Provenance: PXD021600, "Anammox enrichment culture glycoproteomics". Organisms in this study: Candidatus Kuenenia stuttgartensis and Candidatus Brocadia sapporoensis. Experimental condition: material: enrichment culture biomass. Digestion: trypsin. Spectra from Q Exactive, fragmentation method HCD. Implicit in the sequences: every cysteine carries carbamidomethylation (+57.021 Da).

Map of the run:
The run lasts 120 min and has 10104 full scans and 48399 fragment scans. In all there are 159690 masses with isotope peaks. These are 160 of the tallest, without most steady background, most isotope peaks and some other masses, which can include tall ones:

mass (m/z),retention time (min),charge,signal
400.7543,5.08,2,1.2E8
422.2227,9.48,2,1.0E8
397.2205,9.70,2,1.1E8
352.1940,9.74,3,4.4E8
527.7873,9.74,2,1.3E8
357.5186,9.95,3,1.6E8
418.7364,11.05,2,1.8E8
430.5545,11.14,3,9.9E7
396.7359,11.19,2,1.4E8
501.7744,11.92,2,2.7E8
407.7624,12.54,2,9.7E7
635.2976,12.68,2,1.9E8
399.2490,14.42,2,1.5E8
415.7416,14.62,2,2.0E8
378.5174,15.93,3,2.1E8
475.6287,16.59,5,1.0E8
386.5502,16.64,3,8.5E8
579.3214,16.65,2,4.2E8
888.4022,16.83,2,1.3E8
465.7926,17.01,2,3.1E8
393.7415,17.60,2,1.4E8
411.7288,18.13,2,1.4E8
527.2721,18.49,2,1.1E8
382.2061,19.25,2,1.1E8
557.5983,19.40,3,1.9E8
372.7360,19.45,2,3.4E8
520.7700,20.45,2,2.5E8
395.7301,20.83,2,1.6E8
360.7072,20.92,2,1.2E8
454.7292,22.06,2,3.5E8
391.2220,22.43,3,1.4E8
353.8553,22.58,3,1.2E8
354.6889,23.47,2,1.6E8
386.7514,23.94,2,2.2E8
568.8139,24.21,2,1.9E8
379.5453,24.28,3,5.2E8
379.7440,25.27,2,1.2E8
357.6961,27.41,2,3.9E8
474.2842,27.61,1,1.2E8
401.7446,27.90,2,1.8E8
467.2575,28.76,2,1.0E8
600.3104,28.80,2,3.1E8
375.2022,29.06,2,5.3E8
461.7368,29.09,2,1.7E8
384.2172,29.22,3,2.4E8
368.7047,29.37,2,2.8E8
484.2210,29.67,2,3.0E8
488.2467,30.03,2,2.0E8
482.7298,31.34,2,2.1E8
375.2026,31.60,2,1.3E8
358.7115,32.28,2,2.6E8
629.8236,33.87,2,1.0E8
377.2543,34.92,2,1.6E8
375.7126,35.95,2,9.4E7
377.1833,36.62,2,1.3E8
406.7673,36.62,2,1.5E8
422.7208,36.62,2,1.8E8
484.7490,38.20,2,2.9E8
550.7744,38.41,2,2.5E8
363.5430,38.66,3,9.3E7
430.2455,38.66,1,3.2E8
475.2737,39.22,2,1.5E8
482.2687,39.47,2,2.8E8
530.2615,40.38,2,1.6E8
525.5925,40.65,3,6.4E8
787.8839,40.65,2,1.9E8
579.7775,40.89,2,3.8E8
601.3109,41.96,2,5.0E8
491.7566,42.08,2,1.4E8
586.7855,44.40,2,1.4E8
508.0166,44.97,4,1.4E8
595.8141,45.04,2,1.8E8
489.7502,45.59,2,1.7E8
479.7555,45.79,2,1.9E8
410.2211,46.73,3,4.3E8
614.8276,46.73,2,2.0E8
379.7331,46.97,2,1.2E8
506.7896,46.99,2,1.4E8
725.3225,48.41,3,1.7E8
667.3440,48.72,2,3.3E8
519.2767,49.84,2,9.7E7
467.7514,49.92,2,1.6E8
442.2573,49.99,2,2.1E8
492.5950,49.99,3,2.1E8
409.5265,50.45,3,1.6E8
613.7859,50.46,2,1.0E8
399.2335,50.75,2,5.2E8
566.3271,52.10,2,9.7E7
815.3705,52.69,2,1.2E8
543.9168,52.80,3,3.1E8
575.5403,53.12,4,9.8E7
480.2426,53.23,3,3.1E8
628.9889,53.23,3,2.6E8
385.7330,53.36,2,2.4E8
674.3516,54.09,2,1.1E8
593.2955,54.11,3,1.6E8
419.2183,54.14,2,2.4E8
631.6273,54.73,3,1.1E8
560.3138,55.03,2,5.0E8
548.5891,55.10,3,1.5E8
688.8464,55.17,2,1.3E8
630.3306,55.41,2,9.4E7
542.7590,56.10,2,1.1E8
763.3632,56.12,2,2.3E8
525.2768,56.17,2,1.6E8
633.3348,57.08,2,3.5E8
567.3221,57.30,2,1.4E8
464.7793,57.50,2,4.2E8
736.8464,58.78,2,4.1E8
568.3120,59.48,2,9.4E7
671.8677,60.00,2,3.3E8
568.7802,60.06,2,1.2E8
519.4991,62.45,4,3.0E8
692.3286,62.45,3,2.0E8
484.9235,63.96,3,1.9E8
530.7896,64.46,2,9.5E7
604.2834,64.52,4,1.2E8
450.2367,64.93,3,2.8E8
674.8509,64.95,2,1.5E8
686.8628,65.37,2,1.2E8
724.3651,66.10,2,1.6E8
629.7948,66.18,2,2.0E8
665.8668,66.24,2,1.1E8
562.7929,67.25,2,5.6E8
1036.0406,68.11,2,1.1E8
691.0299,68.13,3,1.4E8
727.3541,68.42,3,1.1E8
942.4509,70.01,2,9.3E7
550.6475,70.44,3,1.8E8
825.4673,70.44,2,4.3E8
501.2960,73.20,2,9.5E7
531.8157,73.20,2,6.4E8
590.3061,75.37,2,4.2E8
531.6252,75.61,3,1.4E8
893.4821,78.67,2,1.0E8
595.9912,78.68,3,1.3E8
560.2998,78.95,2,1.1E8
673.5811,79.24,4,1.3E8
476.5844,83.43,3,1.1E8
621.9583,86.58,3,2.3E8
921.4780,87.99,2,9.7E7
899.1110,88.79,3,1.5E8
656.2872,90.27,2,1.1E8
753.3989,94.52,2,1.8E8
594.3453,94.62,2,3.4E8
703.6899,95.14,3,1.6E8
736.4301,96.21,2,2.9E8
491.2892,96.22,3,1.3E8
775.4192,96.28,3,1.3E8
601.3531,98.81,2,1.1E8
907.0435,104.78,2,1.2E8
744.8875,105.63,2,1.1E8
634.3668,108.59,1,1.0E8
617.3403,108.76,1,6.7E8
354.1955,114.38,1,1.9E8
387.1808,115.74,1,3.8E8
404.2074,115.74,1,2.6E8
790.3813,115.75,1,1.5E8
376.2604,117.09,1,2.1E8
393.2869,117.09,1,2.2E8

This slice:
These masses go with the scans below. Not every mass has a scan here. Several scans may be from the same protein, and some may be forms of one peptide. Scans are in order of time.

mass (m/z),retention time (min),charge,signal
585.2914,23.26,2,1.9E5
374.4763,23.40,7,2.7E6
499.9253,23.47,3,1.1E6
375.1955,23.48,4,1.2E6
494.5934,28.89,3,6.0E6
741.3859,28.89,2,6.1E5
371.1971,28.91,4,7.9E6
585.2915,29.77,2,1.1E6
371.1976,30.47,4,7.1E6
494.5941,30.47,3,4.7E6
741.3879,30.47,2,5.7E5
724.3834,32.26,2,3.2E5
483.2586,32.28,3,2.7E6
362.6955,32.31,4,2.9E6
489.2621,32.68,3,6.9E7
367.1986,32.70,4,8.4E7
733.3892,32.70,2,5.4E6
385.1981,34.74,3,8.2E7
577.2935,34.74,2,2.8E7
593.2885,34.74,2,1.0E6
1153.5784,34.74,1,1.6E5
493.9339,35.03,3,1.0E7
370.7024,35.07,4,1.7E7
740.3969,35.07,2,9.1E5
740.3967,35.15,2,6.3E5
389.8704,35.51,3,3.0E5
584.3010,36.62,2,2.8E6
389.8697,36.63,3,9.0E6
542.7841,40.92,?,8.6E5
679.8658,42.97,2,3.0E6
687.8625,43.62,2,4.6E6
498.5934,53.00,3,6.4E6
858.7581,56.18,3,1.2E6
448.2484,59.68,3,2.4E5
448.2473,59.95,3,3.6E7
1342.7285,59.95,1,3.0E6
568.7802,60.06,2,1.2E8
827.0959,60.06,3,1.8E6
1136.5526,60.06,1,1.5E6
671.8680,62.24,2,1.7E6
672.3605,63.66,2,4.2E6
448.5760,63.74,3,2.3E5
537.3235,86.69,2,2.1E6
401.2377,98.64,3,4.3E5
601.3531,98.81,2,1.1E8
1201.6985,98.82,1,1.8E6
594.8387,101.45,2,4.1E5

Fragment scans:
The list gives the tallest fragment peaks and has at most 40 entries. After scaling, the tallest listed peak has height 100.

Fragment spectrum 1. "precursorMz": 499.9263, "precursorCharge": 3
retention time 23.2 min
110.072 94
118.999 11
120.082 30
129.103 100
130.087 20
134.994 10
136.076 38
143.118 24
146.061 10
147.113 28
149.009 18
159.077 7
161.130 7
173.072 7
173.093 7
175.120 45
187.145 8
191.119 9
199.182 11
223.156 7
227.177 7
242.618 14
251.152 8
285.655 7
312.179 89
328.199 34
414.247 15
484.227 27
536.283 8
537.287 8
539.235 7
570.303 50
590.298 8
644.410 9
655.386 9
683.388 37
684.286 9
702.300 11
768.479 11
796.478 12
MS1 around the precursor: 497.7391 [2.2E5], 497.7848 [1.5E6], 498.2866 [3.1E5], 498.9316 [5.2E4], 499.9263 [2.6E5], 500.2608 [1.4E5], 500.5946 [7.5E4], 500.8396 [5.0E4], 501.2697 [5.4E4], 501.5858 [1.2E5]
Fragment assignments: y1 +R 175.120 | y2 +H 312.179 | y4 +GD 484.227 | y4++ 242.618 | y5 +W[+31.9898] 702.300 | b5 570.303 | b5++ 285.655 | b6 +I 683.388 | b7 +I 796.478 | b9++ +W[+31.9898]G 536.283 | y5-H2O 684.286 | a2 129.103 | a7 768.479 | int II-CO 199.182 | int II 227.177 | imm. H 110.072
Best match: VGRQEIIW[+31.9898]GDHR [90%]
Protein: Putative outer membrane protein (OMP) (KSMBR1_1628, Q1PZX1, Kuenenia stuttgartiensis)

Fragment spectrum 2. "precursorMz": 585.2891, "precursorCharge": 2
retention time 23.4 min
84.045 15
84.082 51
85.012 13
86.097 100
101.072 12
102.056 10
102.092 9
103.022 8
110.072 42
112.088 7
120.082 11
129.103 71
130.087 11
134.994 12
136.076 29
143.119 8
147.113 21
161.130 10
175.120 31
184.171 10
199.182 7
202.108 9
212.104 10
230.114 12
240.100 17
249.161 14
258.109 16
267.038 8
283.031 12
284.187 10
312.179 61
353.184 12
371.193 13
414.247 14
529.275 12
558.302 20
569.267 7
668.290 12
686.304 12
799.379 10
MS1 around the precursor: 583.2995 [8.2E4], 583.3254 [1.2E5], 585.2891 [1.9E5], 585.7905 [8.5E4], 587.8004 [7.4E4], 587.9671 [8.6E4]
Fragment assignments: y1 +R 175.120 | y2 +H 312.179 | y5 +W[+15.9949]GD 686.304 | y6 +I 799.379 | b2 +QE 258.109 | b3 +I 371.193 | y5-H2O 668.290 | b2-H2O 240.100 | b3-H2O 353.184 | a1 101.072 | a2 230.114 | imm. E-H2O 84.045 | imm. L/I 86.097 | imm. E 102.056 | imm. H 110.072 | imm. R-NH3 112.088
Best match: QEIIW[+15.9949]GDHR [60%]; something else [40%]
Protein: Putative outer membrane protein (OMP) (KSMBR1_1628, Q1PZX1, Kuenenia stuttgartiensis), if the peptide is right

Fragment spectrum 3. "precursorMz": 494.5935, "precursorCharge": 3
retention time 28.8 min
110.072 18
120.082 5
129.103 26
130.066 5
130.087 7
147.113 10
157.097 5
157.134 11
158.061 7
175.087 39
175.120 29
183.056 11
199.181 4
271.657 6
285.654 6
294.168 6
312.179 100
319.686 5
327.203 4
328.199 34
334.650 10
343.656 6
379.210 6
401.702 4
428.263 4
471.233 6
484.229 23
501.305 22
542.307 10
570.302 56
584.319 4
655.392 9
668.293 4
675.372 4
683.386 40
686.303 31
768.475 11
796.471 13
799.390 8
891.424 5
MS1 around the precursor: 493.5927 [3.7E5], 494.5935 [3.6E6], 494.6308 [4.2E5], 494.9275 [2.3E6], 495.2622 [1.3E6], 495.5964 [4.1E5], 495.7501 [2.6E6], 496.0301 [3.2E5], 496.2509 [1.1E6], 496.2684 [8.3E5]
Relative to scan 1, this peptide measures about 16.00 Da lighter. Shared peaks include scan 1's b5, b5++, b6, b7, y1, y2 and y4. Shifted by that mass: scan 1's y5 to 686.303.
Fragment assignments: y1 +R 175.120 | y2 +H 312.179 | y4 +GD 484.229 | y5 +W[+15.9949] 686.303 | y5++ 343.656 | y6 +I 799.390 | b2 +VG 157.097 | b5 +RQE 570.302 | b5++ 285.654 | b6 +I 683.386 | b7 +I 796.471 | y2-H2O 294.168 | y5-H2O 668.293 | y5-H2O++ 334.650 | a2 129.103 | a5 542.307 | a6 655.392 | a7 768.475 | int GRQE 471.233 | imm. H 110.072
Best match: VGRQEIIW[+15.9949]GDHR [90%]
Protein: Putative outer membrane protein (OMP) (KSMBR1_1628, Q1PZX1, Kuenenia stuttgartiensis)

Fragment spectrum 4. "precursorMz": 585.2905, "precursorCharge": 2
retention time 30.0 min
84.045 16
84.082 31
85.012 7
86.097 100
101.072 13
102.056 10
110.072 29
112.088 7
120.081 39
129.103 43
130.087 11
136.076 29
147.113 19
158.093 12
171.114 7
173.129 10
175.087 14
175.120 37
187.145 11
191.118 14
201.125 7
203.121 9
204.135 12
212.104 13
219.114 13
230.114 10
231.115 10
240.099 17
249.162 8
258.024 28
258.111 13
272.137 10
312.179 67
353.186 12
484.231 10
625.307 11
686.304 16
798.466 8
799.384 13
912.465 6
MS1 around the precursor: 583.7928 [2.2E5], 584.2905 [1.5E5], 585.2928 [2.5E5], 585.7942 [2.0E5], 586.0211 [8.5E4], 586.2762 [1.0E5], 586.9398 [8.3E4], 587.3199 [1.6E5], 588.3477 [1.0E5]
Against scan 3, the neutral mass is about 312.19 Da lighter. Recurring here: scan 3's y1, y2, y4, y5 and y6. Moved by the same mass: scan 3's b5 to 258.111 (b2 here).
Fragment assignments: y1 +R 175.120 | y2 +H 312.179 | y4 +GD 484.231 | y5 +W[+15.9949] 686.304 | y6 +I 799.384 | y7 +I 912.465 | b2 +QE 258.111 | y1-NH3 158.093 | b2-H2O 240.099 | b3-H2O 353.186 | a1 101.072 | a2 230.114 | imm. E-H2O 84.045 | imm. L/I 86.097 | imm. E 102.056 | imm. H 110.072 | imm. R-NH3 112.088
Best match: QEIIW[+15.9949]GDHR [90%]
Protein: Putative outer membrane protein (OMP) (KSMBR1_1628, Q1PZX1, Kuenenia stuttgartiensis)

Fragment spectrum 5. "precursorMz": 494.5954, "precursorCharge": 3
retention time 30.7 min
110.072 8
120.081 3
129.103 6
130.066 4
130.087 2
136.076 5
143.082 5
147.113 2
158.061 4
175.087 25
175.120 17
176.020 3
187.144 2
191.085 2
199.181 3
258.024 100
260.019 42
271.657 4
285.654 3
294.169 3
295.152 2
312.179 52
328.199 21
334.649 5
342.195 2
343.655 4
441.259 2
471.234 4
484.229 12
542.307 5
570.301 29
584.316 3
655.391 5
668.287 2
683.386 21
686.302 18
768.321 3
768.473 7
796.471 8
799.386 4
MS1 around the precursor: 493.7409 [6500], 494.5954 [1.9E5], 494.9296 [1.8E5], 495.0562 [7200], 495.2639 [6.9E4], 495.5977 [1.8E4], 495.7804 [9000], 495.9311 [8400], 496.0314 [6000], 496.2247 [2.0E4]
The same precursor as scan 3, but 2 min later. The peaks in common include scan 3's b6, b7, y1, y2, y4, y5, y5++ and y6.
Fragment assignments: y1 +R 175.120 | y2 +H 312.179 | y4 +GD 484.229 | y5 +W[+15.9949] 686.302 | y5++ 343.655 | y6 +I 799.386 | b4 441.259 | b5 +E 570.301 | b5++ 285.654 | b6 +I 683.386 | b6++ 342.195 | b7 +I 796.471 | y2-H2O 294.169 | y2-NH3 295.152 | y5-H2O 668.287 | y5-H2O++ 334.649 | a2 129.103 | a5 542.307 | a6 655.391 | a7 768.473 | int GRQE 471.234 | imm. H 110.072
Best match: VGRQEIIW[+15.9949]GDHR [90%]
Protein: Putative outer membrane protein (OMP) (KSMBR1_1628, Q1PZX1, Kuenenia stuttgartiensis)

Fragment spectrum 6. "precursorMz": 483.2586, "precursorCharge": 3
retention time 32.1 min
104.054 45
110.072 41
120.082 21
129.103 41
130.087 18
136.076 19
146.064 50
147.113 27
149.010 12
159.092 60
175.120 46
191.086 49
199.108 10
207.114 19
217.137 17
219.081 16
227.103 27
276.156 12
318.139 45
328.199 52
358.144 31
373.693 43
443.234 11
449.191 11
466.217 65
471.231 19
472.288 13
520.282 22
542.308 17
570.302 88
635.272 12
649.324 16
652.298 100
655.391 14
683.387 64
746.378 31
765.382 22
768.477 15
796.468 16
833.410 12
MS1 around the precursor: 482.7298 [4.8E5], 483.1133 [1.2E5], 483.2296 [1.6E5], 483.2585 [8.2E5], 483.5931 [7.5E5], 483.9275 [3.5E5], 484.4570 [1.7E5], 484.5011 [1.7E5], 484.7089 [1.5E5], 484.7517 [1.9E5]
Compared with scan 3, the neutral mass is about 34.00 Da lighter. Shared peaks include that scan's b5, b6, b7 and y1. Moved by the same mass: scan 3's y5 to 652.298, y6 to 765.382.
Fragment assignments: y1 +R 175.120 | y4 +GD[-18.0106]H 466.217 | y5 +W 652.298 | y6 +I 765.382 | b5 570.302 | b6 +I 683.387 | b7 +I 796.468 | y4-NH3 449.191 | y5-NH3 635.272 | y5-NH3++ 318.139 | a2 129.103 | a5 542.308 | a6 655.391 | a7 768.477 | int GRQE 471.231 | imm. H 110.072 | imm. W 159.092
Best match: VGRQEIIWGD[-18.0106]HR [85%]; something else [15%]
Protein: Putative outer membrane protein (OMP) (KSMBR1_1628, Q1PZX1, Kuenenia stuttgartiensis)

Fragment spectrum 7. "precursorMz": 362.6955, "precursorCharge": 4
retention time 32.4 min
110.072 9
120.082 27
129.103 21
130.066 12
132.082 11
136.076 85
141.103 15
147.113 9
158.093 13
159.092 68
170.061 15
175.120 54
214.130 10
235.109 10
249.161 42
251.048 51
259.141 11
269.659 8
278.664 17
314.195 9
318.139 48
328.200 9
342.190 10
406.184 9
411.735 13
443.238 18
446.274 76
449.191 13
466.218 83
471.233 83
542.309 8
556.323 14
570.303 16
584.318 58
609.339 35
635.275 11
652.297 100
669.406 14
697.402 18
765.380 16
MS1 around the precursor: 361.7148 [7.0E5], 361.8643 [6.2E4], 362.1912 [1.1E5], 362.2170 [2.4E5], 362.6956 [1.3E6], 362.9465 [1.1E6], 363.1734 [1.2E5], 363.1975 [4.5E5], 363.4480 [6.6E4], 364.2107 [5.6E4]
Fragment assignments: y1 +R 175.120 | y4 +GD[-18.0106]H 466.218 | y5 +W 652.297 | y6 +I 765.380 | b5 570.303 | y1-NH3 158.093 | y4-NH3 449.191 | y5-NH3 635.275 | y5-NH3++ 318.139 | a2 129.103 | a5 542.309 | int GR 214.130 | int GRQ 342.190 | int GRQE 471.233 | imm. H 110.072 | imm. W 159.092
Best match: VGRQEIIWGD[-18.0106]HR [40%]; something else [60%]
Protein: Putative outer membrane protein (OMP) (KSMBR1_1628, Q1PZX1, Kuenenia stuttgartiensis), if the peptide is right

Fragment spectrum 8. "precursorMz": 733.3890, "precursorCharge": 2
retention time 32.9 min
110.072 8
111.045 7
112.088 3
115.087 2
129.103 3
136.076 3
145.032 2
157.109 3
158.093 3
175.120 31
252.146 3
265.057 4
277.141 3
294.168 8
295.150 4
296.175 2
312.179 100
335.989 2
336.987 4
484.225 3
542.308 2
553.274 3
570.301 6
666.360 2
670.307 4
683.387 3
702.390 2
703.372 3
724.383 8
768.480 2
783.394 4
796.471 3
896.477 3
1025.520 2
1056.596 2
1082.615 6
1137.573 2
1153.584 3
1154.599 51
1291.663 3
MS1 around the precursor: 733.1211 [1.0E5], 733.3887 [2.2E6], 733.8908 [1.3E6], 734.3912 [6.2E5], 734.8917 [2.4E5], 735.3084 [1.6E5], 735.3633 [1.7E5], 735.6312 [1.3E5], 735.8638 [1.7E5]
Relative to scan 3, this peptide measures about 16.00 Da lighter. Recurring here: that scan's b5, b6, b7, y1, y2 and y4. Moved by the same mass: that scan's y5 to 670.307, y6 to 783.394.
Fragment assignments: y1 +R 175.120 | y2 +H 312.179 | y4 +GD 484.225 | y5 +W 670.307 | y6 +I 783.394 | y7 +I 896.477 | y8 +E 1025.520 | y9 +Q 1153.584 | b5 570.301 | b6 +I 683.387 | b7 +I 796.471 | b10 +WGD 1154.599 | b11 +H 1291.663 | y1-H2O 157.109 | y1-NH3 158.093 | y2-H2O 294.168 | y2-NH3 295.150 | b3-NH3 296.175 | b5-NH3 553.274 | b6-NH3 666.360 | b10-NH3 1137.573 | a2 129.103 | a5 542.308 | a7 768.480 | parent-H2O++ 724.383 | imm. H 110.072 | imm. R-NH3 112.088
Best match: VGRQEIIWGDHR [99%]
Protein: Putative outer membrane protein (OMP) (KSMBR1_1628, Q1PZX1, Kuenenia stuttgartiensis)

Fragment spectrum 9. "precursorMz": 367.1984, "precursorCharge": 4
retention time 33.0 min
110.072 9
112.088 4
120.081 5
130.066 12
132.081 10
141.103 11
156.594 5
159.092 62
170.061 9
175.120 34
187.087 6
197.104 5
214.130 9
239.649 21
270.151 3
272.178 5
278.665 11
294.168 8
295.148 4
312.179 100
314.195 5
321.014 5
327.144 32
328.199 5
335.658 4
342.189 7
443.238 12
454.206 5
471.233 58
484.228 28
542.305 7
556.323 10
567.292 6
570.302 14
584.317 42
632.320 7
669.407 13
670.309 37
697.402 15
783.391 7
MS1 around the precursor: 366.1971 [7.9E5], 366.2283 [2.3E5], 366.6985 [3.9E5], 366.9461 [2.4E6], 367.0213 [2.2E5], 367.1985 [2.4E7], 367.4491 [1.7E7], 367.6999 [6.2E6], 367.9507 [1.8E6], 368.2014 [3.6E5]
Same neutral mass as scan 8, at another charge and at about the same time. Shared peaks include scan 8's b5, y1, y2, y4, y5 and y6.
Fragment assignments: y1 +R 175.120 | y2 +H 312.179 | y2++ 156.594 | y4 +GD 484.228 | y5 +W 670.309 | y5++ 335.658 | y6 +I 783.391 | b5 570.302 | y2-H2O 294.168 | y5-NH3++ 327.144 | a5 542.305 | int GR 214.130 | int GRQ 342.189 | int GRQE 471.233 | imm. H 110.072 | imm. R-NH3 112.088 | imm. W 159.092
Best match: VGRQEIIWGDHR [99%]
Protein: Putative outer membrane protein (OMP) (KSMBR1_1628, Q1PZX1, Kuenenia stuttgartiensis)

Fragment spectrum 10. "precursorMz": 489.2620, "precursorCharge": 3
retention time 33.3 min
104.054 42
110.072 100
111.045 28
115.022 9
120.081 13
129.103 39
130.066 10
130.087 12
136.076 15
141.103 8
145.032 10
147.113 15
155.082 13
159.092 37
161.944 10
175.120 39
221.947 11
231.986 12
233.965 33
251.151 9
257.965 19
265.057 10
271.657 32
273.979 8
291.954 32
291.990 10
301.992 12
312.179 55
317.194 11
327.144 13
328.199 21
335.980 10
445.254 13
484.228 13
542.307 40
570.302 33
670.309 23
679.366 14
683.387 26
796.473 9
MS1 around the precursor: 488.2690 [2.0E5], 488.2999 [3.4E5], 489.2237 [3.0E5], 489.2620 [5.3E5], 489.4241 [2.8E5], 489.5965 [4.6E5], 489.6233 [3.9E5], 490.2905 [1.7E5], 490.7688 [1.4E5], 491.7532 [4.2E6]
The same neutral mass as scan 9, in a different charge state and at about the same time. The peaks in common include that scan's b5, y1, y2, y4 and y5.
Fragment assignments: y1 +R 175.120 | y2 +H 312.179 | y4 +GD 484.228 | y5 +W 670.309 | b5 570.302 | b6 +I 683.387 | b7 +I 796.473 | y5-NH3++ 327.144 | a2 129.103 | a5 542.307 | imm. H 110.072 | imm. W 159.092
Best match: VGRQEIIWGDHR [99%]
Protein: Putative outer membrane protein (OMP) (KSMBR1_1628, Q1PZX1, Kuenenia stuttgartiensis)

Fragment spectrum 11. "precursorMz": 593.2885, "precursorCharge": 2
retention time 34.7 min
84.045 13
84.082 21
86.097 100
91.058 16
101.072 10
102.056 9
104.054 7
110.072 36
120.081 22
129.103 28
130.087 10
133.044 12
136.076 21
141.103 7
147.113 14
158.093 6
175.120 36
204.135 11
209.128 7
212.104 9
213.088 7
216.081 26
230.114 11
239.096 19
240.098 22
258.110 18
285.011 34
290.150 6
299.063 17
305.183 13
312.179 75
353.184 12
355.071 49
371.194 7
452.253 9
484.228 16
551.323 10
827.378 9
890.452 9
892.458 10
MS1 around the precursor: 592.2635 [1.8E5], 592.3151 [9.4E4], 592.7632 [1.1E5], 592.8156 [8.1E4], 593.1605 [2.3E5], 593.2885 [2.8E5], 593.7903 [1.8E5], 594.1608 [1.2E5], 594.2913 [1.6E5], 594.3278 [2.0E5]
Relative to scan 1, this peptide measures about 312.19 Da lighter. Recurring here: that scan's y1, y2 and y4. Moved by the same mass: scan 1's b5 to 258.110 (b2 here), b6 to 371.194 (b3 here).
Fragment assignments: y1 +R 175.120 | y2 +H 312.179 | y4 +GD 484.228 | b2 +QE 258.110 | b3 +I 371.194 | y1-NH3 158.093 | b2-H2O 240.098 | b3-H2O 353.184 | a1 101.072 | a2 230.114 | imm. E-H2O 84.045 | imm. L/I 86.097 | imm. E 102.056 | imm. H 110.072
Best match: QEIIW[+31.9898]GDHR [90%]
Protein: Putative outer membrane protein (OMP) (KSMBR1_1628, Q1PZX1, Kuenenia stuttgartiensis)

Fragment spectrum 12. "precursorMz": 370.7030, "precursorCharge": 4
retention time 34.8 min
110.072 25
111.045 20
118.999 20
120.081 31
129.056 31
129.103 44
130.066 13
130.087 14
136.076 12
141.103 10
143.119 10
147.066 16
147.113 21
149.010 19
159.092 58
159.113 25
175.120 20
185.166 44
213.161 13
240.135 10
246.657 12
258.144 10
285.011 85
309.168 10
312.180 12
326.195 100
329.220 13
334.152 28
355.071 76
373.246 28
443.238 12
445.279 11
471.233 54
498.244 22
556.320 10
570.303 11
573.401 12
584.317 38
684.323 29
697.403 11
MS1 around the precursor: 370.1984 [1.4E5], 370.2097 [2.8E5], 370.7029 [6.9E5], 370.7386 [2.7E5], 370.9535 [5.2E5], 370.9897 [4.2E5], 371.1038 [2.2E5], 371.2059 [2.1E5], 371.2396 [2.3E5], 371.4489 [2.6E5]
Fragment assignments: y2 +HR[+14.0157] 326.195 | y4 +GD 498.244 | y5 +W 684.323 | b5 570.303 | y2-NH3 309.168 | y5-NH3++ 334.152 | a2 129.103 | int GRQE 471.233 | imm. H 110.072 | imm. W 159.092
Best match: VGRQEIIWGDHR[+14.0157] [15%]; VGRQEIIWGD[+14.0157]HR [10%]; something else [75%]
Positional isomers that this scan does not fully resolve.
Protein: Putative outer membrane protein (OMP) (KSMBR1_1628, Q1PZX1, Kuenenia stuttgartiensis), if the peptide is right

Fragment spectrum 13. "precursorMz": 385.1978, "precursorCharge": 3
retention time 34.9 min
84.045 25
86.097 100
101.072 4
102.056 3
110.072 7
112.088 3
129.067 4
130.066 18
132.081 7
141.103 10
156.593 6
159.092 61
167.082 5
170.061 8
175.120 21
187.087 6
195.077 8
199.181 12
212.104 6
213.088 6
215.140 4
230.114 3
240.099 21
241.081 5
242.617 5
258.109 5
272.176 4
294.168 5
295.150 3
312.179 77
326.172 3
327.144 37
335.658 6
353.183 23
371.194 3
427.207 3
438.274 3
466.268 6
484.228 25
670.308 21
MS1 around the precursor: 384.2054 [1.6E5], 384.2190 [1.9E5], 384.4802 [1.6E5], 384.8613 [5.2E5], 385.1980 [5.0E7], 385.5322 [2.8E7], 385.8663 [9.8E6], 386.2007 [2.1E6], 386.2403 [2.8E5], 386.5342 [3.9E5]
Compared with scan 4, the neutral mass is about 15.99 Da lighter. The peaks in common include that scan's b2, y1, y2 and y4. Moved by the same mass: that scan's y5 to 670.308.
Fragment assignments: y1 +R 175.120 | y2 +H 312.179 | y2++ 156.593 | y3 +D 427.207 | y4 +G 484.228 | y4++ 242.617 | y5 +W 670.308 | y5++ 335.658 | b2 +QE 258.109 | b3 +I 371.194 | y2-H2O 294.168 | y2-NH3 295.150 | y5-NH3++ 327.144 | b2-H2O 240.099 | b2-NH3 241.081 | b3-H2O 353.183 | b4-H2O 466.268 | a1 101.072 | a2 230.114 | imm. E-H2O 84.045 | imm. L/I 86.097 | imm. E 102.056 | imm. H 110.072 | imm. R-NH3 112.088 | imm. W 159.092
Best match: QEIIWGDHR [99%]
Protein: Putative outer membrane protein (OMP) (KSMBR1_1628, Q1PZX1, Kuenenia stuttgartiensis)

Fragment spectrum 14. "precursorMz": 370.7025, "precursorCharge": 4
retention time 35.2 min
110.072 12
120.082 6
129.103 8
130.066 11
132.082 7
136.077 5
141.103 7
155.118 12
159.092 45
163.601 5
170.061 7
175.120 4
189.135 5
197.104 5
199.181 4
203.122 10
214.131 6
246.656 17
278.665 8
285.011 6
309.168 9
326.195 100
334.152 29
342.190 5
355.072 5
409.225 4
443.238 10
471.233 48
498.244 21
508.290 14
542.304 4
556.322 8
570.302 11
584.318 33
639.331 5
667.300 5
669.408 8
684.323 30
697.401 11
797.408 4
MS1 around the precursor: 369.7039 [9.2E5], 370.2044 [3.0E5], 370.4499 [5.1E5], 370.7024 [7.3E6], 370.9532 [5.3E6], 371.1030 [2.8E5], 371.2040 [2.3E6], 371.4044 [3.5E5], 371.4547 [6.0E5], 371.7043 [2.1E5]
Compared with scan 9, this peptide measures about 14.02 Da heavier. Recurring here: scan 9's b5. Shifted by that mass, divided by the ion's charge: that scan's y1 to 189.135, y2 to 326.195, y2++ to 163.601, y4 to 498.244, y5 to 684.323.
Fragment assignments: y1 +R[+14.0157] 189.135 | y2 +H 326.195 | y2++ 163.601 | y4 +GD 498.244 | y5 +W 684.323 | y6 +I 797.408 | b5 570.302 | y2-NH3 309.168 | y5-NH3 667.300 | y5-NH3++ 334.152 | a2 129.103 | a5 542.304 | int GR 214.131 | int GRQ 342.190 | int GRQE 471.233 | imm. H 110.072 | imm. W 159.092
Best match: VGRQEIIWGDHR[+14.0157] [90%]
Protein: Putative outer membrane protein (OMP) (KSMBR1_1628, Q1PZX1, Kuenenia stuttgartiensis)

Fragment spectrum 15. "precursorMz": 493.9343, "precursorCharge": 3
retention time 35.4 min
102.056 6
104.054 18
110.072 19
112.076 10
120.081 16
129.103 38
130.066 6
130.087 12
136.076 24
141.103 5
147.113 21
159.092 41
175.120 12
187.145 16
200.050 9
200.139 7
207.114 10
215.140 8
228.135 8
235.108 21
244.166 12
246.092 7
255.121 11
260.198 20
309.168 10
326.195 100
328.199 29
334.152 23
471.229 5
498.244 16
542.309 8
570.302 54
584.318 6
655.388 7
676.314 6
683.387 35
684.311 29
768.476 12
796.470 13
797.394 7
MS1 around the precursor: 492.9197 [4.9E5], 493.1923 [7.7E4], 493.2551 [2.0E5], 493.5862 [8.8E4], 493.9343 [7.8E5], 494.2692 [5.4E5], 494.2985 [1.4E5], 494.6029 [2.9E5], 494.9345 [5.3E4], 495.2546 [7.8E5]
Same neutral mass and time as scan 14, whose b5, y2, y4, y5 and y6 are here too. So it is probably the same peptide, although on its own this scan gives no match.
Fragment assignments: -
Best match: unassigned

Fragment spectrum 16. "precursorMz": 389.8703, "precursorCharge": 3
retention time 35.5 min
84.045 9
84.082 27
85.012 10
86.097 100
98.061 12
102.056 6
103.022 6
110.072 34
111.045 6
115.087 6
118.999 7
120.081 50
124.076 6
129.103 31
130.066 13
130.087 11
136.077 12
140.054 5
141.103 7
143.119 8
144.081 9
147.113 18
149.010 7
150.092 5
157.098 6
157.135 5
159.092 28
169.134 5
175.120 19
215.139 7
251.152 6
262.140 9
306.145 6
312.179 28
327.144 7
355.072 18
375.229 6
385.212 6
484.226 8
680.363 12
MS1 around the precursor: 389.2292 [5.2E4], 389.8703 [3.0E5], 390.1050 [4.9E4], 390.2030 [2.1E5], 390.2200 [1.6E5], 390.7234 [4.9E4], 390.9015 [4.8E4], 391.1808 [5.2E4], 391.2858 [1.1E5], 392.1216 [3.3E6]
Fragment assignments: y1 +K 147.113 | y2 +D 262.140 | b2 +TI 215.139 | y1-H2O 129.103 | y1-NH3 130.087 | imm. K-NH3 84.082 | imm. L/I 86.097
Best match: TINTRTMSDK as its M+1 isotope [25%]; QE[+14.0157]IIWGDHR [20%]; something else [55%]
Another sequence also explains some of the peaks.

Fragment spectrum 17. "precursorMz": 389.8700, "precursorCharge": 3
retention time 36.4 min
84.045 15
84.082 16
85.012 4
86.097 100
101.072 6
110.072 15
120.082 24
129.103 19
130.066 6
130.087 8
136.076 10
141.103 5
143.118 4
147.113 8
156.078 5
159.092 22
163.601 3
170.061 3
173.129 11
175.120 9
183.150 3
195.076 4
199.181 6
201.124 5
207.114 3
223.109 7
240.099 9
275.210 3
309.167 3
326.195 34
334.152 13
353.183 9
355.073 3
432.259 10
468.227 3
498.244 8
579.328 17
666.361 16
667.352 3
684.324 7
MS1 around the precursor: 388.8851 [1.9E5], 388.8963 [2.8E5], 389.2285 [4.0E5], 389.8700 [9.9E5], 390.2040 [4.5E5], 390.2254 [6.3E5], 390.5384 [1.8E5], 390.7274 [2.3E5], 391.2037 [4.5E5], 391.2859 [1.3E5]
Fragment assignments: -
Best match: not identified

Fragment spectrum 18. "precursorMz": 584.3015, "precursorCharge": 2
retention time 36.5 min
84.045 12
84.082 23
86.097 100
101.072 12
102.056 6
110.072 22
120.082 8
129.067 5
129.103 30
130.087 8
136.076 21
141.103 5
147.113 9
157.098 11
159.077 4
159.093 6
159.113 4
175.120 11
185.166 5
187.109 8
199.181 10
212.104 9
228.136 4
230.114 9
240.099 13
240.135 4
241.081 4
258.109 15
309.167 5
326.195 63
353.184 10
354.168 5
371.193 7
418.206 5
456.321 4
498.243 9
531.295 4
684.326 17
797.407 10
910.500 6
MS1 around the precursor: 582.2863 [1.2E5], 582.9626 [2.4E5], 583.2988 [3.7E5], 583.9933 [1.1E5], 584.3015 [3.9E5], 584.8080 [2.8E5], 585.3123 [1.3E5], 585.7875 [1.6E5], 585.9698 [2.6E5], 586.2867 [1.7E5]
Against scan 13, the neutral mass is about 14.02 Da heavier. Recurring here: that scan's b2 and b3. Moved by the same mass: that scan's y2 to 326.195, y4 to 498.243, y5 to 684.326.
Fragment assignments: y2 +HR[+14.0157] 326.195 | y4 +GD 498.243 | y5 +W 684.326 | y6 +I 797.407 | y7 +I 910.500 | b2 +QE 258.109 | b3 +I 371.193 | y2-NH3 309.167 | b2-H2O 240.099 | b2-NH3 241.081 | b3-H2O 353.184 | b3-NH3 354.168 | a1 101.072 | a2 230.114 | imm. E-H2O 84.045 | imm. L/I 86.097 | imm. E 102.056 | imm. H 110.072 | imm. W 159.093
Best match: QEIIWGDHR[+14.0157] [55%]; something else [45%]
Protein: Putative outer membrane protein (OMP) (KSMBR1_1628, Q1PZX1, Kuenenia stuttgartiensis), if the peptide is right

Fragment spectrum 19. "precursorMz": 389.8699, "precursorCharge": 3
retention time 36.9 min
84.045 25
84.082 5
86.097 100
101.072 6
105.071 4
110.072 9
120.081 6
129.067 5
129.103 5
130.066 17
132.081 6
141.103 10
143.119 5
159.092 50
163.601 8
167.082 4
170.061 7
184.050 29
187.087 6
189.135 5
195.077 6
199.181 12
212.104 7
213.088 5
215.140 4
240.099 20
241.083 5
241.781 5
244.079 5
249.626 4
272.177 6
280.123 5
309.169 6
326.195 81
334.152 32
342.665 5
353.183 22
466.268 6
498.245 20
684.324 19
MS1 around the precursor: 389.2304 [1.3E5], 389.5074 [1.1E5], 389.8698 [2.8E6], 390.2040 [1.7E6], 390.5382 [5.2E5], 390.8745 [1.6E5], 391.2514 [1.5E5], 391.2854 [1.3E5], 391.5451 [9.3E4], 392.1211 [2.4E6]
Compared with scan 13, this peptide measures about 14.02 Da heavier. Moved by the same mass, divided by the ion's charge: that scan's y1 to 189.135, y2 to 326.195, y2++ to 163.601, y4 to 498.245, y4++ to 249.626.
Fragment assignments: y1 +R[+14.0157] 189.135 | y2 +H 326.195 | y2++ 163.601 | y4 +GD 498.245 | y4++ 249.626 | y5 +W 684.324 | y5++ 342.665 | y2-NH3 309.169 | y5-NH3++ 334.152 | b2-H2O 240.099 | b2-NH3 241.083 | b3-H2O 353.183 | b4-H2O 466.268 | a1 101.072 | imm. E-H2O 84.045 | imm. L/I 86.097 | imm. H 110.072 | imm. W 159.092
Best match: QEIIWGDHR[+14.0157] [90%]
Protein: Putative outer membrane protein (OMP) (KSMBR1_1628, Q1PZX1, Kuenenia stuttgartiensis)

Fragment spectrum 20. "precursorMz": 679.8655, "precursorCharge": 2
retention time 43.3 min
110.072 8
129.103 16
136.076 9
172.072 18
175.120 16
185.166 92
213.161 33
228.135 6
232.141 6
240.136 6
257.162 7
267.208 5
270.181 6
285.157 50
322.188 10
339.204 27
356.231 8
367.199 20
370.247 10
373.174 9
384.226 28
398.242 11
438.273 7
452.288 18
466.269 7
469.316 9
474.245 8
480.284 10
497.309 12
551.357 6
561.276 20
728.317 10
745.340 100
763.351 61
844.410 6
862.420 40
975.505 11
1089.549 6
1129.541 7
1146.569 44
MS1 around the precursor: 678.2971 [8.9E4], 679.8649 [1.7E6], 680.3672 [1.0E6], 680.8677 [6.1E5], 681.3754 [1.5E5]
Fragment assignments: y1 +R 175.120 | y2 +G 232.141 | y4 +NQ 474.245 | y5 +S 561.276 | y6 +W[+15.9949] 763.351 | y7 +V 862.420 | y8 +L 975.505 | y9 +N 1089.549 | y10 +G 1146.569 | b2 +VI 213.161 | b3 +G 270.181 | b4 +N 384.226 | b5 +L 497.309 | y6-H2O 745.340 | y6-H2O++ 373.174 | y7-H2O 844.410 | y10-NH3 1129.541 | b4-NH3 367.199 | b5-NH3 480.284 | a2 185.166 | a4 356.231 | a5 469.316 | int GN 172.072 | int NL 228.135 | int IGN 285.157 | int IGNL 398.242
Best match: VIGNLVW[+15.9949]SNQGR [90%]
Protein: Putative outer membrane protein (OMP) (KSMBR1_1628, Q1PZX1, Kuenenia stuttgartiensis)

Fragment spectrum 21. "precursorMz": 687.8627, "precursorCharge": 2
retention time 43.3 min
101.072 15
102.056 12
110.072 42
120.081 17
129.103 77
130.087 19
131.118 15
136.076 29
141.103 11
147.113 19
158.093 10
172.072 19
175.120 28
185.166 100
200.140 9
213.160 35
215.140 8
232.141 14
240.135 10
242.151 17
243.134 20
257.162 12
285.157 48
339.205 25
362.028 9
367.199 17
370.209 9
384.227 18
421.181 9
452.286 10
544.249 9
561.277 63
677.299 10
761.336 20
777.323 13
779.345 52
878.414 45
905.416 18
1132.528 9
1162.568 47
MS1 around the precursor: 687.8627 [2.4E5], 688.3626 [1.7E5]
Compared with scan 20, the neutral mass is about 15.99 Da heavier. The peaks in common include that scan's b2, b4, y1, y2 and y5. Moved by the same mass: that scan's y6 to 779.345, y7 to 878.414, y10 to 1162.568.
Fragment assignments: y1 +R 175.120 | y2 +G 232.141 | y5 +SNQ 561.277 | y6 +W[+31.9898] 779.345 | y7 +V 878.414 | y10 +GNL 1162.568 | b2 +VI 213.160 | b4 +GN 384.227 | y1-NH3 158.093 | y5-NH3 544.249 | y6-H2O 761.336 | b4-NH3 367.199 | a2 185.166 | int GN 172.072 | int IGN 285.157 | imm. Q 101.072
Best match: VIGNLVW[+31.9898]SNQGR [90%]
Protein: Putative outer membrane protein (OMP) (KSMBR1_1628, Q1PZX1, Kuenenia stuttgartiensis)

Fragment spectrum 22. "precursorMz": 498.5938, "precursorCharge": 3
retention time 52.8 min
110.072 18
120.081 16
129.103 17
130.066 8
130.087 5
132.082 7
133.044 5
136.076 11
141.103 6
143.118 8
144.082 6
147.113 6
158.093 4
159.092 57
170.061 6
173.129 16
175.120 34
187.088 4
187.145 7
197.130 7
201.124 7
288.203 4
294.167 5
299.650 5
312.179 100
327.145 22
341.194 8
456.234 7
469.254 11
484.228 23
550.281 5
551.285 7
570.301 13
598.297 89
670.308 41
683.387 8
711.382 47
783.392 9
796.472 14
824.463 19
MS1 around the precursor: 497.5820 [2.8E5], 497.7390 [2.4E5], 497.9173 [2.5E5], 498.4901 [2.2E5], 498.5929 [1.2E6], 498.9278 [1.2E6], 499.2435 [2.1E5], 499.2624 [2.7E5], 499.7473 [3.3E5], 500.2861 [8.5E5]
Relative to scan 9, the neutral mass is about 28.00 Da heavier. Recurring here: scan 9's y1, y2, y4, y5 and y6. Moved by the same mass: scan 9's b5 to 598.297.
Fragment assignments: y1 +R 175.120 | y2 +H 312.179 | y4 +GD 484.228 | y5 +W 670.308 | y6 +I 783.392 | b3 +[+27.9949]-VGR 341.194 | b4 +Q 469.254 | b5 +E 598.297 | b5++ 299.650 | b6 +I 711.382 | b7 +I 824.463 | y1-NH3 158.093 | y2-H2O 294.167 | y5-NH3++ 327.145 | a5 570.301 | a6 683.387 | a7 796.472 | imm. H 110.072 | imm. W 159.092
Best match: [+27.9949]-VGRQEIIWGDHR [80%]; something else [20%]
Protein: Putative outer membrane protein (OMP) (KSMBR1_1628, Q1PZX1, Kuenenia stuttgartiensis), if the peptide is right

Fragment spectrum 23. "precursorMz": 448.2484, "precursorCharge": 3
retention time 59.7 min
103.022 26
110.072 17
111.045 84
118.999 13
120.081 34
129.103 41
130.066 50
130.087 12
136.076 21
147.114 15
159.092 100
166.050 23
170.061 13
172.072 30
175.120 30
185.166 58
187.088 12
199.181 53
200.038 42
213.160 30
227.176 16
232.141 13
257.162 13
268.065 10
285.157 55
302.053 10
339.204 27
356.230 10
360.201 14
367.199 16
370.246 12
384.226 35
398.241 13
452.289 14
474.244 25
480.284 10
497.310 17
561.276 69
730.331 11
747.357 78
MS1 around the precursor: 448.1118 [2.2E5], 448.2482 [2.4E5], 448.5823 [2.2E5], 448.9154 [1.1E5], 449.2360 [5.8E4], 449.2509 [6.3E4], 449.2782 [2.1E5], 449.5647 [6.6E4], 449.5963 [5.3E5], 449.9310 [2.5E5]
Relative to scan 20, this peptide measures about 15.99 Da lighter. The peaks in common include scan 20's b2, b4, b5, y1, y2, y4 and y5. Moved by the same mass: scan 20's y6 to 747.357.
Fragment assignments: y1 +R 175.120 | y2 +G 232.141 | y3 +Q 360.201 | y4 +N 474.244 | y5 +S 561.276 | y6 +W 747.357 | b2 +VI 213.160 | b4 +GN 384.226 | b5 +L 497.310 | y6-NH3 730.331 | b4-NH3 367.199 | b5-NH3 480.284 | a2 185.166 | a4 356.230 | int GN 172.072 | int IGN 285.157 | int IGNL 398.241 | imm. W 159.092
Best match: VIGNLVWSNQGR [99%]
Protein: Putative outer membrane protein (OMP) (KSMBR1_1628, Q1PZX1, Kuenenia stuttgartiensis)

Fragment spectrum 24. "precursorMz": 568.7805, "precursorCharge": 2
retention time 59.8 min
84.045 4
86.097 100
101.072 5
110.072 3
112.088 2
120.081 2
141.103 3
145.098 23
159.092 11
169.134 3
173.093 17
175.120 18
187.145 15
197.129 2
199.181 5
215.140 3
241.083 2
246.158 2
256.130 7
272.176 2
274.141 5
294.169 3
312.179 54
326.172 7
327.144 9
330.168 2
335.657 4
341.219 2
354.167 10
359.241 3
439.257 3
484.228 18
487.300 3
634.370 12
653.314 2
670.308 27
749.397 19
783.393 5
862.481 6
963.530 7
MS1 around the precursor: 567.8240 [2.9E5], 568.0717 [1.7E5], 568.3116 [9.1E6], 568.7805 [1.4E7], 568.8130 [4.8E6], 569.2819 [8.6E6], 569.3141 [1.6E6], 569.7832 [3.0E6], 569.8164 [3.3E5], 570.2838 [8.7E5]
Relative to scan 13, this peptide measures about 17.03 Da lighter. Recurring here: that scan's y1, y2, y4, y5 and y5++. Shifted by that mass: scan 13's b2 to 241.083, b3 to 354.167.
Fragment assignments: y1 +R 175.120 | y2 +H 312.179 | y4 +GD 484.228 | y5 +W 670.308 | y5++ 335.657 | y6 +I 783.393 | b2 +[-17.0265]-QE 241.083 | b3 +I 354.167 | y2-H2O 294.169 | y5-NH3++ 327.144 | a1 84.045 | a3 326.172 | imm. L/I 86.097 | imm. Q 101.072 | imm. H 110.072 | imm. R-NH3 112.088 | imm. W 159.092
Best match: [-17.0265]-QEIIWGDHR [99%]
Protein: Putative outer membrane protein (OMP) (KSMBR1_1628, Q1PZX1, Kuenenia stuttgartiensis)
Likely interfering peptide: TATIDFQLAR (2+), giving b2 173.093 | y2 246.158 | b3 274.141 | y3 359.241 | y4 487.300 | y5 634.370 | y6 749.397 | y7 862.481 | y8 963.530

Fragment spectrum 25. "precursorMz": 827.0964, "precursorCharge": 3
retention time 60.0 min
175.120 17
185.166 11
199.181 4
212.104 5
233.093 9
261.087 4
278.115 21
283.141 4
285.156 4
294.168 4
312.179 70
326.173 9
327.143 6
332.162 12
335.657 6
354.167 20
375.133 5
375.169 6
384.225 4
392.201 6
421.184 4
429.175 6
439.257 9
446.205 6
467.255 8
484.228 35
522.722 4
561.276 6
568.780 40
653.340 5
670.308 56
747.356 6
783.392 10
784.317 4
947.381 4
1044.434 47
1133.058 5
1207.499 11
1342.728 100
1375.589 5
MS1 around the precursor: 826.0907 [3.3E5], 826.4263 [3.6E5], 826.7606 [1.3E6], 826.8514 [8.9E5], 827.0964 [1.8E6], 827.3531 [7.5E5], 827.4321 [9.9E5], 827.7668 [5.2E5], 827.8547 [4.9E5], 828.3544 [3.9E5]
Fragment assignments: y1 +R 175.120 | y5 561.276 | y6 +W 747.356 | b3-NH3 354.167 | b4-NH3 467.255 | b5-NH3 653.340
Best match: QEIIWGDHRVIGN[+0.9840]LVWSNQGR as its M+1 isotope [25%]; Q[+0.9840]EIIWGDHRVIGNLVWSNQGR as its M+1 isotope [20%]; something else [55%]
Protein: Putative outer membrane protein (OMP) (KSMBR1_1628, Q1PZX1, Kuenenia stuttgartiensis), if the peptide is right

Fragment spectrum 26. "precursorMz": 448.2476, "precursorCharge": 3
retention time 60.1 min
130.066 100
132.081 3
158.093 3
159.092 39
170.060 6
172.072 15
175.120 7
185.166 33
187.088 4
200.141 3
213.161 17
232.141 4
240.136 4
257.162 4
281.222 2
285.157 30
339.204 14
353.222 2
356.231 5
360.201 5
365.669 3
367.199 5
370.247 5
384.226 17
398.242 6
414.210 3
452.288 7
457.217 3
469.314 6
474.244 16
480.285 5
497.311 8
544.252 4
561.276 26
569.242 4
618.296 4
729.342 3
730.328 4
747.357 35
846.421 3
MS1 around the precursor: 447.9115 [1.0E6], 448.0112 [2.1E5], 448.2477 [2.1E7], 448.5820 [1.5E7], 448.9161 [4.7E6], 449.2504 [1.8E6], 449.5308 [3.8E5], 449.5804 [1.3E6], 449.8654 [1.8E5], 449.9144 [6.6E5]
Same precursor as scan 23 and at about the same time. The peaks in common include scan 23's b4, b5, y1, y2, y3, y4, y5 and y6.
Fragment assignments: y1 +R 175.120 | y2 +G 232.141 | y3 +Q 360.201 | y4 +N 474.244 | y5 +S 561.276 | y6 +W 747.357 | y7 +V 846.421 | b2 +VI 213.161 | b4 +GN 384.226 | b5 +L 497.311 | y1-NH3 158.093 | y4-NH3 457.217 | y5-NH3 544.252 | y6-H2O 729.342 | y6-NH3 730.328 | y6-NH3++ 365.669 | b4-NH3 367.199 | b5-NH3 480.285 | a2 185.166 | a4 356.231 | a5 469.314 | int GN 172.072 | int IGN 285.157 | int IGNL 398.242 | imm. W 159.092
Best match: VIGNLVWSNQGR [99%]
Protein: Putative outer membrane protein (OMP) (KSMBR1_1628, Q1PZX1, Kuenenia stuttgartiensis)

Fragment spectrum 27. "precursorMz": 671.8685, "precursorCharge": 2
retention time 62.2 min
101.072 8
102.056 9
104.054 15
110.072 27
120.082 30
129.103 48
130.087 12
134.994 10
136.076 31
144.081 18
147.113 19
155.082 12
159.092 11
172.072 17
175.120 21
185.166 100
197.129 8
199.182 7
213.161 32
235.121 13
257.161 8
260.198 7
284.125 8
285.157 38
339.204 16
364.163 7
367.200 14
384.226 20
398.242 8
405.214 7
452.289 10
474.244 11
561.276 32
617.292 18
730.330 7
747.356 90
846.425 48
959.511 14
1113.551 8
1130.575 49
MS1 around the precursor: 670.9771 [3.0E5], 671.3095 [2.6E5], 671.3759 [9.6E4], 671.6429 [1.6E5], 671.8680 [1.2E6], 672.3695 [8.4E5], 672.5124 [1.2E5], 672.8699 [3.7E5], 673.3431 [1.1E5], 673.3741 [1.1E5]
Same neutral mass as scan 23, in a different charge state, but 2 min later. Shared peaks include that scan's b2, b4, y1, y4, y5 and y6.
Fragment assignments: y1 +R 175.120 | y4 +NQG 474.244 | y5 +S 561.276 | y6 +W 747.356 | y7 +V 846.425 | y8 +L 959.511 | y10 +GN 1130.575 | b2 +VI 213.161 | b4 +GN 384.226 | y6-NH3 730.330 | y10-NH3 1113.551 | b4-NH3 367.200 | a2 185.166 | int GN 172.072 | int IGN 285.157 | int IGNL 398.242 | imm. Q 101.072 | imm. W 159.092
Best match: VIGNLVWSNQGR [99%]
Protein: Putative outer membrane protein (OMP) (KSMBR1_1628, Q1PZX1, Kuenenia stuttgartiensis)

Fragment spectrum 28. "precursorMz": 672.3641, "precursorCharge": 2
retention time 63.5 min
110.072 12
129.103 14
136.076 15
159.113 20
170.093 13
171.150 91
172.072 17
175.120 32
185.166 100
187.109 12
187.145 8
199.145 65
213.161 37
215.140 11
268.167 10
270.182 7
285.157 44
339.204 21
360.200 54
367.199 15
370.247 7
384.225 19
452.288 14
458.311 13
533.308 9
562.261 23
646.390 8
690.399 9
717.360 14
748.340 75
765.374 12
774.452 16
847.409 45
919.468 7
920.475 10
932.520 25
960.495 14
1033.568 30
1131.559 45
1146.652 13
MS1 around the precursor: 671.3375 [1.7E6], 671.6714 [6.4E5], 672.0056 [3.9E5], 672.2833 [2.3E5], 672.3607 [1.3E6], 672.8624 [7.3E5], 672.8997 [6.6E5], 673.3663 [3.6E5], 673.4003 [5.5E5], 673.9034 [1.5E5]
Against scan 23, this peptide measures about 0.99 Da heavier. Shared peaks include that scan's b2, b4, y1 and y3. Moved by the same mass: that scan's y5 to 562.261, y6 to 748.340.
Fragment assignments: y1 +R 175.120 | y3 +QG 360.200 | y5 +SN[+0.9840] 562.261 | y6 +W 748.340 | y7 +V 847.409 | y8 +L 960.495 | y10 +GN 1131.559 | b2 +VI 213.161 | b3 +G 270.182 | b4 +N 384.225 | b4-NH3 367.199 | a2 185.166 | int GN 172.072 | int IGN 285.157
Best match: VIGNLVWSN[+0.9840]QGR [98%]
Protein: Putative outer membrane protein (OMP) (KSMBR1_1628, Q1PZX1, Kuenenia stuttgartiensis)

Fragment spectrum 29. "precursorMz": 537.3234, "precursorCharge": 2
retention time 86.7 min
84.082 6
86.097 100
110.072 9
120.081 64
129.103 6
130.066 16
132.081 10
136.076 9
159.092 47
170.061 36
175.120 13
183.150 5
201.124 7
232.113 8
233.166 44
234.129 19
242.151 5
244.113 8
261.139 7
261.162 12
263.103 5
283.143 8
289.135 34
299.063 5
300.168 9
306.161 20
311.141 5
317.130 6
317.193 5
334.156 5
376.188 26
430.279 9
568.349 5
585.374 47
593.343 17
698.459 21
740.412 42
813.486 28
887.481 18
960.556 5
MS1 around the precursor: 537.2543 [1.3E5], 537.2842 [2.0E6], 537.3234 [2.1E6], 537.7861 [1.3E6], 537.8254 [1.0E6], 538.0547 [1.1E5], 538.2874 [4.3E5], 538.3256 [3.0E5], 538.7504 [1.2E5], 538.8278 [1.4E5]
Fragment assignments: y1 +R 175.120 | y5 585.374 | y6 +L 698.459 | y7 +D 813.486 | y8 +F 960.556 | b2 +LF 261.162 | b3 +D 376.188 | y5-NH3 568.349 | a2 233.166 | int TV 201.124 | int FD 263.103 | imm. L/I 86.097 | imm. F 120.081
Best match: LFDLPLTVR [99%]
Protein: Putative outer membrane protein (OMP) (KSMBR1_1628, Q1PZX1, Kuenenia stuttgartiensis)

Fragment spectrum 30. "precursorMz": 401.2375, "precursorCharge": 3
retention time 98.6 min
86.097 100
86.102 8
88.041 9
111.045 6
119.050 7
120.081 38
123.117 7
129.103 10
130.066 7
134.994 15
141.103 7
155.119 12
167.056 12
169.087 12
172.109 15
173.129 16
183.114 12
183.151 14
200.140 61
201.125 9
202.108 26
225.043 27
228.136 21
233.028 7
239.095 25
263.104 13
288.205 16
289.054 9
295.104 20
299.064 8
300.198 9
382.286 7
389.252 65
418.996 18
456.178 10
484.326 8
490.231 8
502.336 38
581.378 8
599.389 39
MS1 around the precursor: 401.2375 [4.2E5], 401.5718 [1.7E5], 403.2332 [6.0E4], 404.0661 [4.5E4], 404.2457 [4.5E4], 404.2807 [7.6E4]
Fragment assignments: y2 +VR[+14.0157] 288.205 | y3 +T 389.252 | y4 +L 502.336 | y5 +P 599.389 | y5++ 300.198 | b2 +NL 228.136 | b4 +FD 490.231 | y1-NH3 172.109 | y4-H2O 484.326 | y5-H2O 581.378 | a2 200.140 | int TV-CO 173.129 | int TV-H2O 183.114 | int TV 201.125 | int FD 263.104 | imm. L/I 86.097 | imm. D 88.041 | imm. F 120.081
Best match: NLFDLPLTVR[+14.0157] [90%]
Protein: Putative outer membrane protein (OMP) (KSMBR1_1628, Q1PZX1, Kuenenia stuttgartiensis)

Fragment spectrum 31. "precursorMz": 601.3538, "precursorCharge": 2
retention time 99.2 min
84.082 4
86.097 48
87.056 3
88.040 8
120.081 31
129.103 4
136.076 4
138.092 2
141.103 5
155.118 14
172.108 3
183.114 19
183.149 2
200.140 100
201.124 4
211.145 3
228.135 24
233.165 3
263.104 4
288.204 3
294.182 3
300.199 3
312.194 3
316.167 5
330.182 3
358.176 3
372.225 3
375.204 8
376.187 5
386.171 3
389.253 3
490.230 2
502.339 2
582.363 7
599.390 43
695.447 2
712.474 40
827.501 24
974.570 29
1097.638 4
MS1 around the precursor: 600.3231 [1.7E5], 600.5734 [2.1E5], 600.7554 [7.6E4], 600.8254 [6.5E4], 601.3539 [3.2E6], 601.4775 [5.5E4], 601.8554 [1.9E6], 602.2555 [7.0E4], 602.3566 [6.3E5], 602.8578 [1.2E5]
Same neutral mass as scan 30, in a different charge state. Recurring here: scan 30's b2, b4, y2, y3, y4, y5 and y5++.
Fragment assignments: y2 +VR[+14.0157] 288.204 | y3 +T 389.253 | y4 +L 502.339 | y5 +P 599.390 | y5++ 300.199 | y6 +L 712.474 | y7 +D 827.501 | y8 +F 974.570 | b2 +NL 228.135 | b3 +F 375.204 | b4 +D 490.230 | y1-NH3 172.108 | y3-NH3 372.225 | y5-NH3 582.363 | y6-NH3 695.447 | b3-NH3 358.176 | a1 87.056 | a2 200.140 | int TV-H2O 183.114 | int LP-CO 183.149 | int TV 201.124 | int LP 211.145 | int FD 263.104 | int PLT-H2O 294.182 | int PLT 312.194 | int LFD 376.187 | imm. L/I 86.097 | imm. D 88.040 | imm. F 120.081
Best match: NLFDLPLTVR[+14.0157] [90%]
Protein: Putative outer membrane protein (OMP) (KSMBR1_1628, Q1PZX1, Kuenenia stuttgartiensis)

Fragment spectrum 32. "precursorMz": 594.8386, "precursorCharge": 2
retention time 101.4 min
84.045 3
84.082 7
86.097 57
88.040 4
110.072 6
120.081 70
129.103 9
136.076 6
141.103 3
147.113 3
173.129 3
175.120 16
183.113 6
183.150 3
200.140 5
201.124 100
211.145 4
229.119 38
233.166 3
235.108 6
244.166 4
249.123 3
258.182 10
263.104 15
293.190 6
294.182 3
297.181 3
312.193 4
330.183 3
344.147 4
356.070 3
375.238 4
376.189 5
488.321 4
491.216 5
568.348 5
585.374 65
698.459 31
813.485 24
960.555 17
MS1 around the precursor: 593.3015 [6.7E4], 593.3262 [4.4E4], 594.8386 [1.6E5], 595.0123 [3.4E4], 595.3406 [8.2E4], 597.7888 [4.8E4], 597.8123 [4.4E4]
Compared with scan 29, the neutral mass is about 115.03 Da heavier. Recurring here: that scan's y1, y5, y6, y7 and y8. Moved by the same mass: that scan's b2 to 376.189 (b3 here), b3 to 491.216 (b4 here).
Fragment assignments: y1 +R 175.120 | y3 +TV 375.238 | y4 +L 488.321 | y5 +P 585.374 | y5++ 293.190 | y6 +L 698.459 | y7 +D 813.485 | y8 +F 960.555 | b2 +N[+0.9840]L 229.119 | b3 +F 376.189 | b4 +D 491.216 | y5-NH3 568.348 | a1 88.040 | a2 201.124 | int LP-CO 183.150 | int LP 211.145 | int FD-CO 235.108 | int FD 263.104 | int PLT-H2O 294.182 | int PLT 312.193 | imm. L/I 86.097 | imm. F 120.081
Best match: N[+0.9840]LFDLPLTVR [98%]
Protein: Putative outer membrane protein (OMP) (KSMBR1_1628, Q1PZX1, Kuenenia stuttgartiensis)

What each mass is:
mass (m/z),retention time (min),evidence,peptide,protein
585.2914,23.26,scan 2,QEIIW[+15.9949]GDHR (uncertain),"Putative outer membrane protein (OMP) (Q1PZX1), if the peptide is right"
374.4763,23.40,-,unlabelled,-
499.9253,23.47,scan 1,VGRQEIIW[+31.9898]GDHR,Putative outer membrane protein (OMP) (Q1PZX1)
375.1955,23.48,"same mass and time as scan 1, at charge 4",VGRQEIIW[+31.9898]GDHR,Putative outer membrane protein (OMP) (Q1PZX1)
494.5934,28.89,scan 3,VGRQEIIW[+15.9949]GDHR,Putative outer membrane protein (OMP) (Q1PZX1)
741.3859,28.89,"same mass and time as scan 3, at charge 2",VGRQEIIW[+15.9949]GDHR,Putative outer membrane protein (OMP) (Q1PZX1)
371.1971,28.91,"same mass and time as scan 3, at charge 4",VGRQEIIW[+15.9949]GDHR,Putative outer membrane protein (OMP) (Q1PZX1)
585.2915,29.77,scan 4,QEIIW[+15.9949]GDHR,Putative outer membrane protein (OMP) (Q1PZX1)
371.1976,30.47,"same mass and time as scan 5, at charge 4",VGRQEIIW[+15.9949]GDHR,Putative outer membrane protein (OMP) (Q1PZX1)
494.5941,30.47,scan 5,VGRQEIIW[+15.9949]GDHR,Putative outer membrane protein (OMP) (Q1PZX1)
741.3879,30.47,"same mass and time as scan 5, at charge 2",VGRQEIIW[+15.9949]GDHR,Putative outer membrane protein (OMP) (Q1PZX1)
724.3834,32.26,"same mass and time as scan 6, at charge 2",VGRQEIIWGD[-18.0106]HR,Putative outer membrane protein (OMP) (Q1PZX1)
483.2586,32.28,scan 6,VGRQEIIWGD[-18.0106]HR,Putative outer membrane protein (OMP) (Q1PZX1)
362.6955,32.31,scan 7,VGRQEIIWGD[-18.0106]HR (only a guess),"Putative outer membrane protein (OMP) (Q1PZX1), if the peptide is right"
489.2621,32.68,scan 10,VGRQEIIWGDHR,Putative outer membrane protein (OMP) (Q1PZX1)
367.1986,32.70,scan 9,VGRQEIIWGDHR,Putative outer membrane protein (OMP) (Q1PZX1)
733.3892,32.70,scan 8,VGRQEIIWGDHR,Putative outer membrane protein (OMP) (Q1PZX1)
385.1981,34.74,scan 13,QEIIWGDHR,Putative outer membrane protein (OMP) (Q1PZX1)
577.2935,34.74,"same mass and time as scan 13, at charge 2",QEIIWGDHR,Putative outer membrane protein (OMP) (Q1PZX1)
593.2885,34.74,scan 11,QEIIW[+31.9898]GDHR,Putative outer membrane protein (OMP) (Q1PZX1)
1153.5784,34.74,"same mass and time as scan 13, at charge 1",QEIIWGDHR,Putative outer membrane protein (OMP) (Q1PZX1)
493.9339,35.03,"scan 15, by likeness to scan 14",VGRQEIIWGDHR[+14.0157],Putative outer membrane protein (OMP) (Q1PZX1)
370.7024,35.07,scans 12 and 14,VGRQEIIWGDHR[+14.0157],Putative outer membrane protein (OMP) (Q1PZX1)
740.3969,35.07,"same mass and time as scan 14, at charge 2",VGRQEIIWGDHR[+14.0157],Putative outer membrane protein (OMP) (Q1PZX1)
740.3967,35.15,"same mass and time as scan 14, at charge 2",VGRQEIIWGDHR[+14.0157],Putative outer membrane protein (OMP) (Q1PZX1)
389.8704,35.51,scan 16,TINTRTMSDK as its M+1 isotope (only a guess),-
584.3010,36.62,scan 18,QEIIWGDHR[+14.0157] (uncertain),"Putative outer membrane protein (OMP) (Q1PZX1), if the peptide is right"
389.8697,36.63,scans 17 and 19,QEIIWGDHR[+14.0157],Putative outer membrane protein (OMP) (Q1PZX1)
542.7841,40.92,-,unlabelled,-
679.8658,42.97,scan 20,VIGNLVW[+15.9949]SNQGR,Putative outer membrane protein (OMP) (Q1PZX1)
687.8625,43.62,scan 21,VIGNLVW[+31.9898]SNQGR,Putative outer membrane protein (OMP) (Q1PZX1)
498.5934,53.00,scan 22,[+27.9949]-VGRQEIIWGDHR (uncertain),"Putative outer membrane protein (OMP) (Q1PZX1), if the peptide is right"
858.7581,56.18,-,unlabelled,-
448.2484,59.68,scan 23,VIGNLVWSNQGR,Putative outer membrane protein (OMP) (Q1PZX1)
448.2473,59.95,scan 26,VIGNLVWSNQGR,Putative outer membrane protein (OMP) (Q1PZX1)
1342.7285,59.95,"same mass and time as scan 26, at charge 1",VIGNLVWSNQGR,Putative outer membrane protein (OMP) (Q1PZX1)
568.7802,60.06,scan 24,[-17.0265]-QEIIWGDHR,Putative outer membrane protein (OMP) (Q1PZX1)
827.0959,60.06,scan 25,QEIIWGDHRVIGN[+0.9840]LVWSNQGR as its M+1 isotope (only a guess),"Putative outer membrane protein (OMP) (Q1PZX1), if the peptide is right"
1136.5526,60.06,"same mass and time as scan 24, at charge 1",[-17.0265]-QEIIWGDHR,Putative outer membrane protein (OMP) (Q1PZX1)
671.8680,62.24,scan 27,VIGNLVWSNQGR,Putative outer membrane protein (OMP) (Q1PZX1)
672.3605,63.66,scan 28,VIGNLVWSN[+0.9840]QGR,Putative outer membrane protein (OMP) (Q1PZX1)
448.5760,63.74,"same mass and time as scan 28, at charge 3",VIGNLVWSN[+0.9840]QGR,Putative outer membrane protein (OMP) (Q1PZX1)
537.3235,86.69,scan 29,LFDLPLTVR,Putative outer membrane protein (OMP) (Q1PZX1)
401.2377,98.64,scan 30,NLFDLPLTVR[+14.0157],Putative outer membrane protein (OMP) (Q1PZX1)
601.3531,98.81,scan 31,NLFDLPLTVR[+14.0157],Putative outer membrane protein (OMP) (Q1PZX1)
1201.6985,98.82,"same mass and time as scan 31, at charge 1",NLFDLPLTVR[+14.0157],Putative outer membrane protein (OMP) (Q1PZX1)
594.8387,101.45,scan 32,N[+0.9840]LFDLPLTVR,Putative outer membrane protein (OMP) (Q1PZX1)

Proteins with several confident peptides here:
- Scans 1, 3, 4, 5, 6, 8, 9, 10, 11, 13, 14, 19, 20, 21, 23, 24, 26, 27, 28, 29, 30, 31 and 32: 5 peptides of Putative outer membrane protein (OMP) (KSMBR1_1628, Q1PZX1, Kuenenia stuttgartiensis). These scans cover residues 227-260 of its 556 residues. Scans 2, 7, 12, 18, 22 and 25 may belong here too.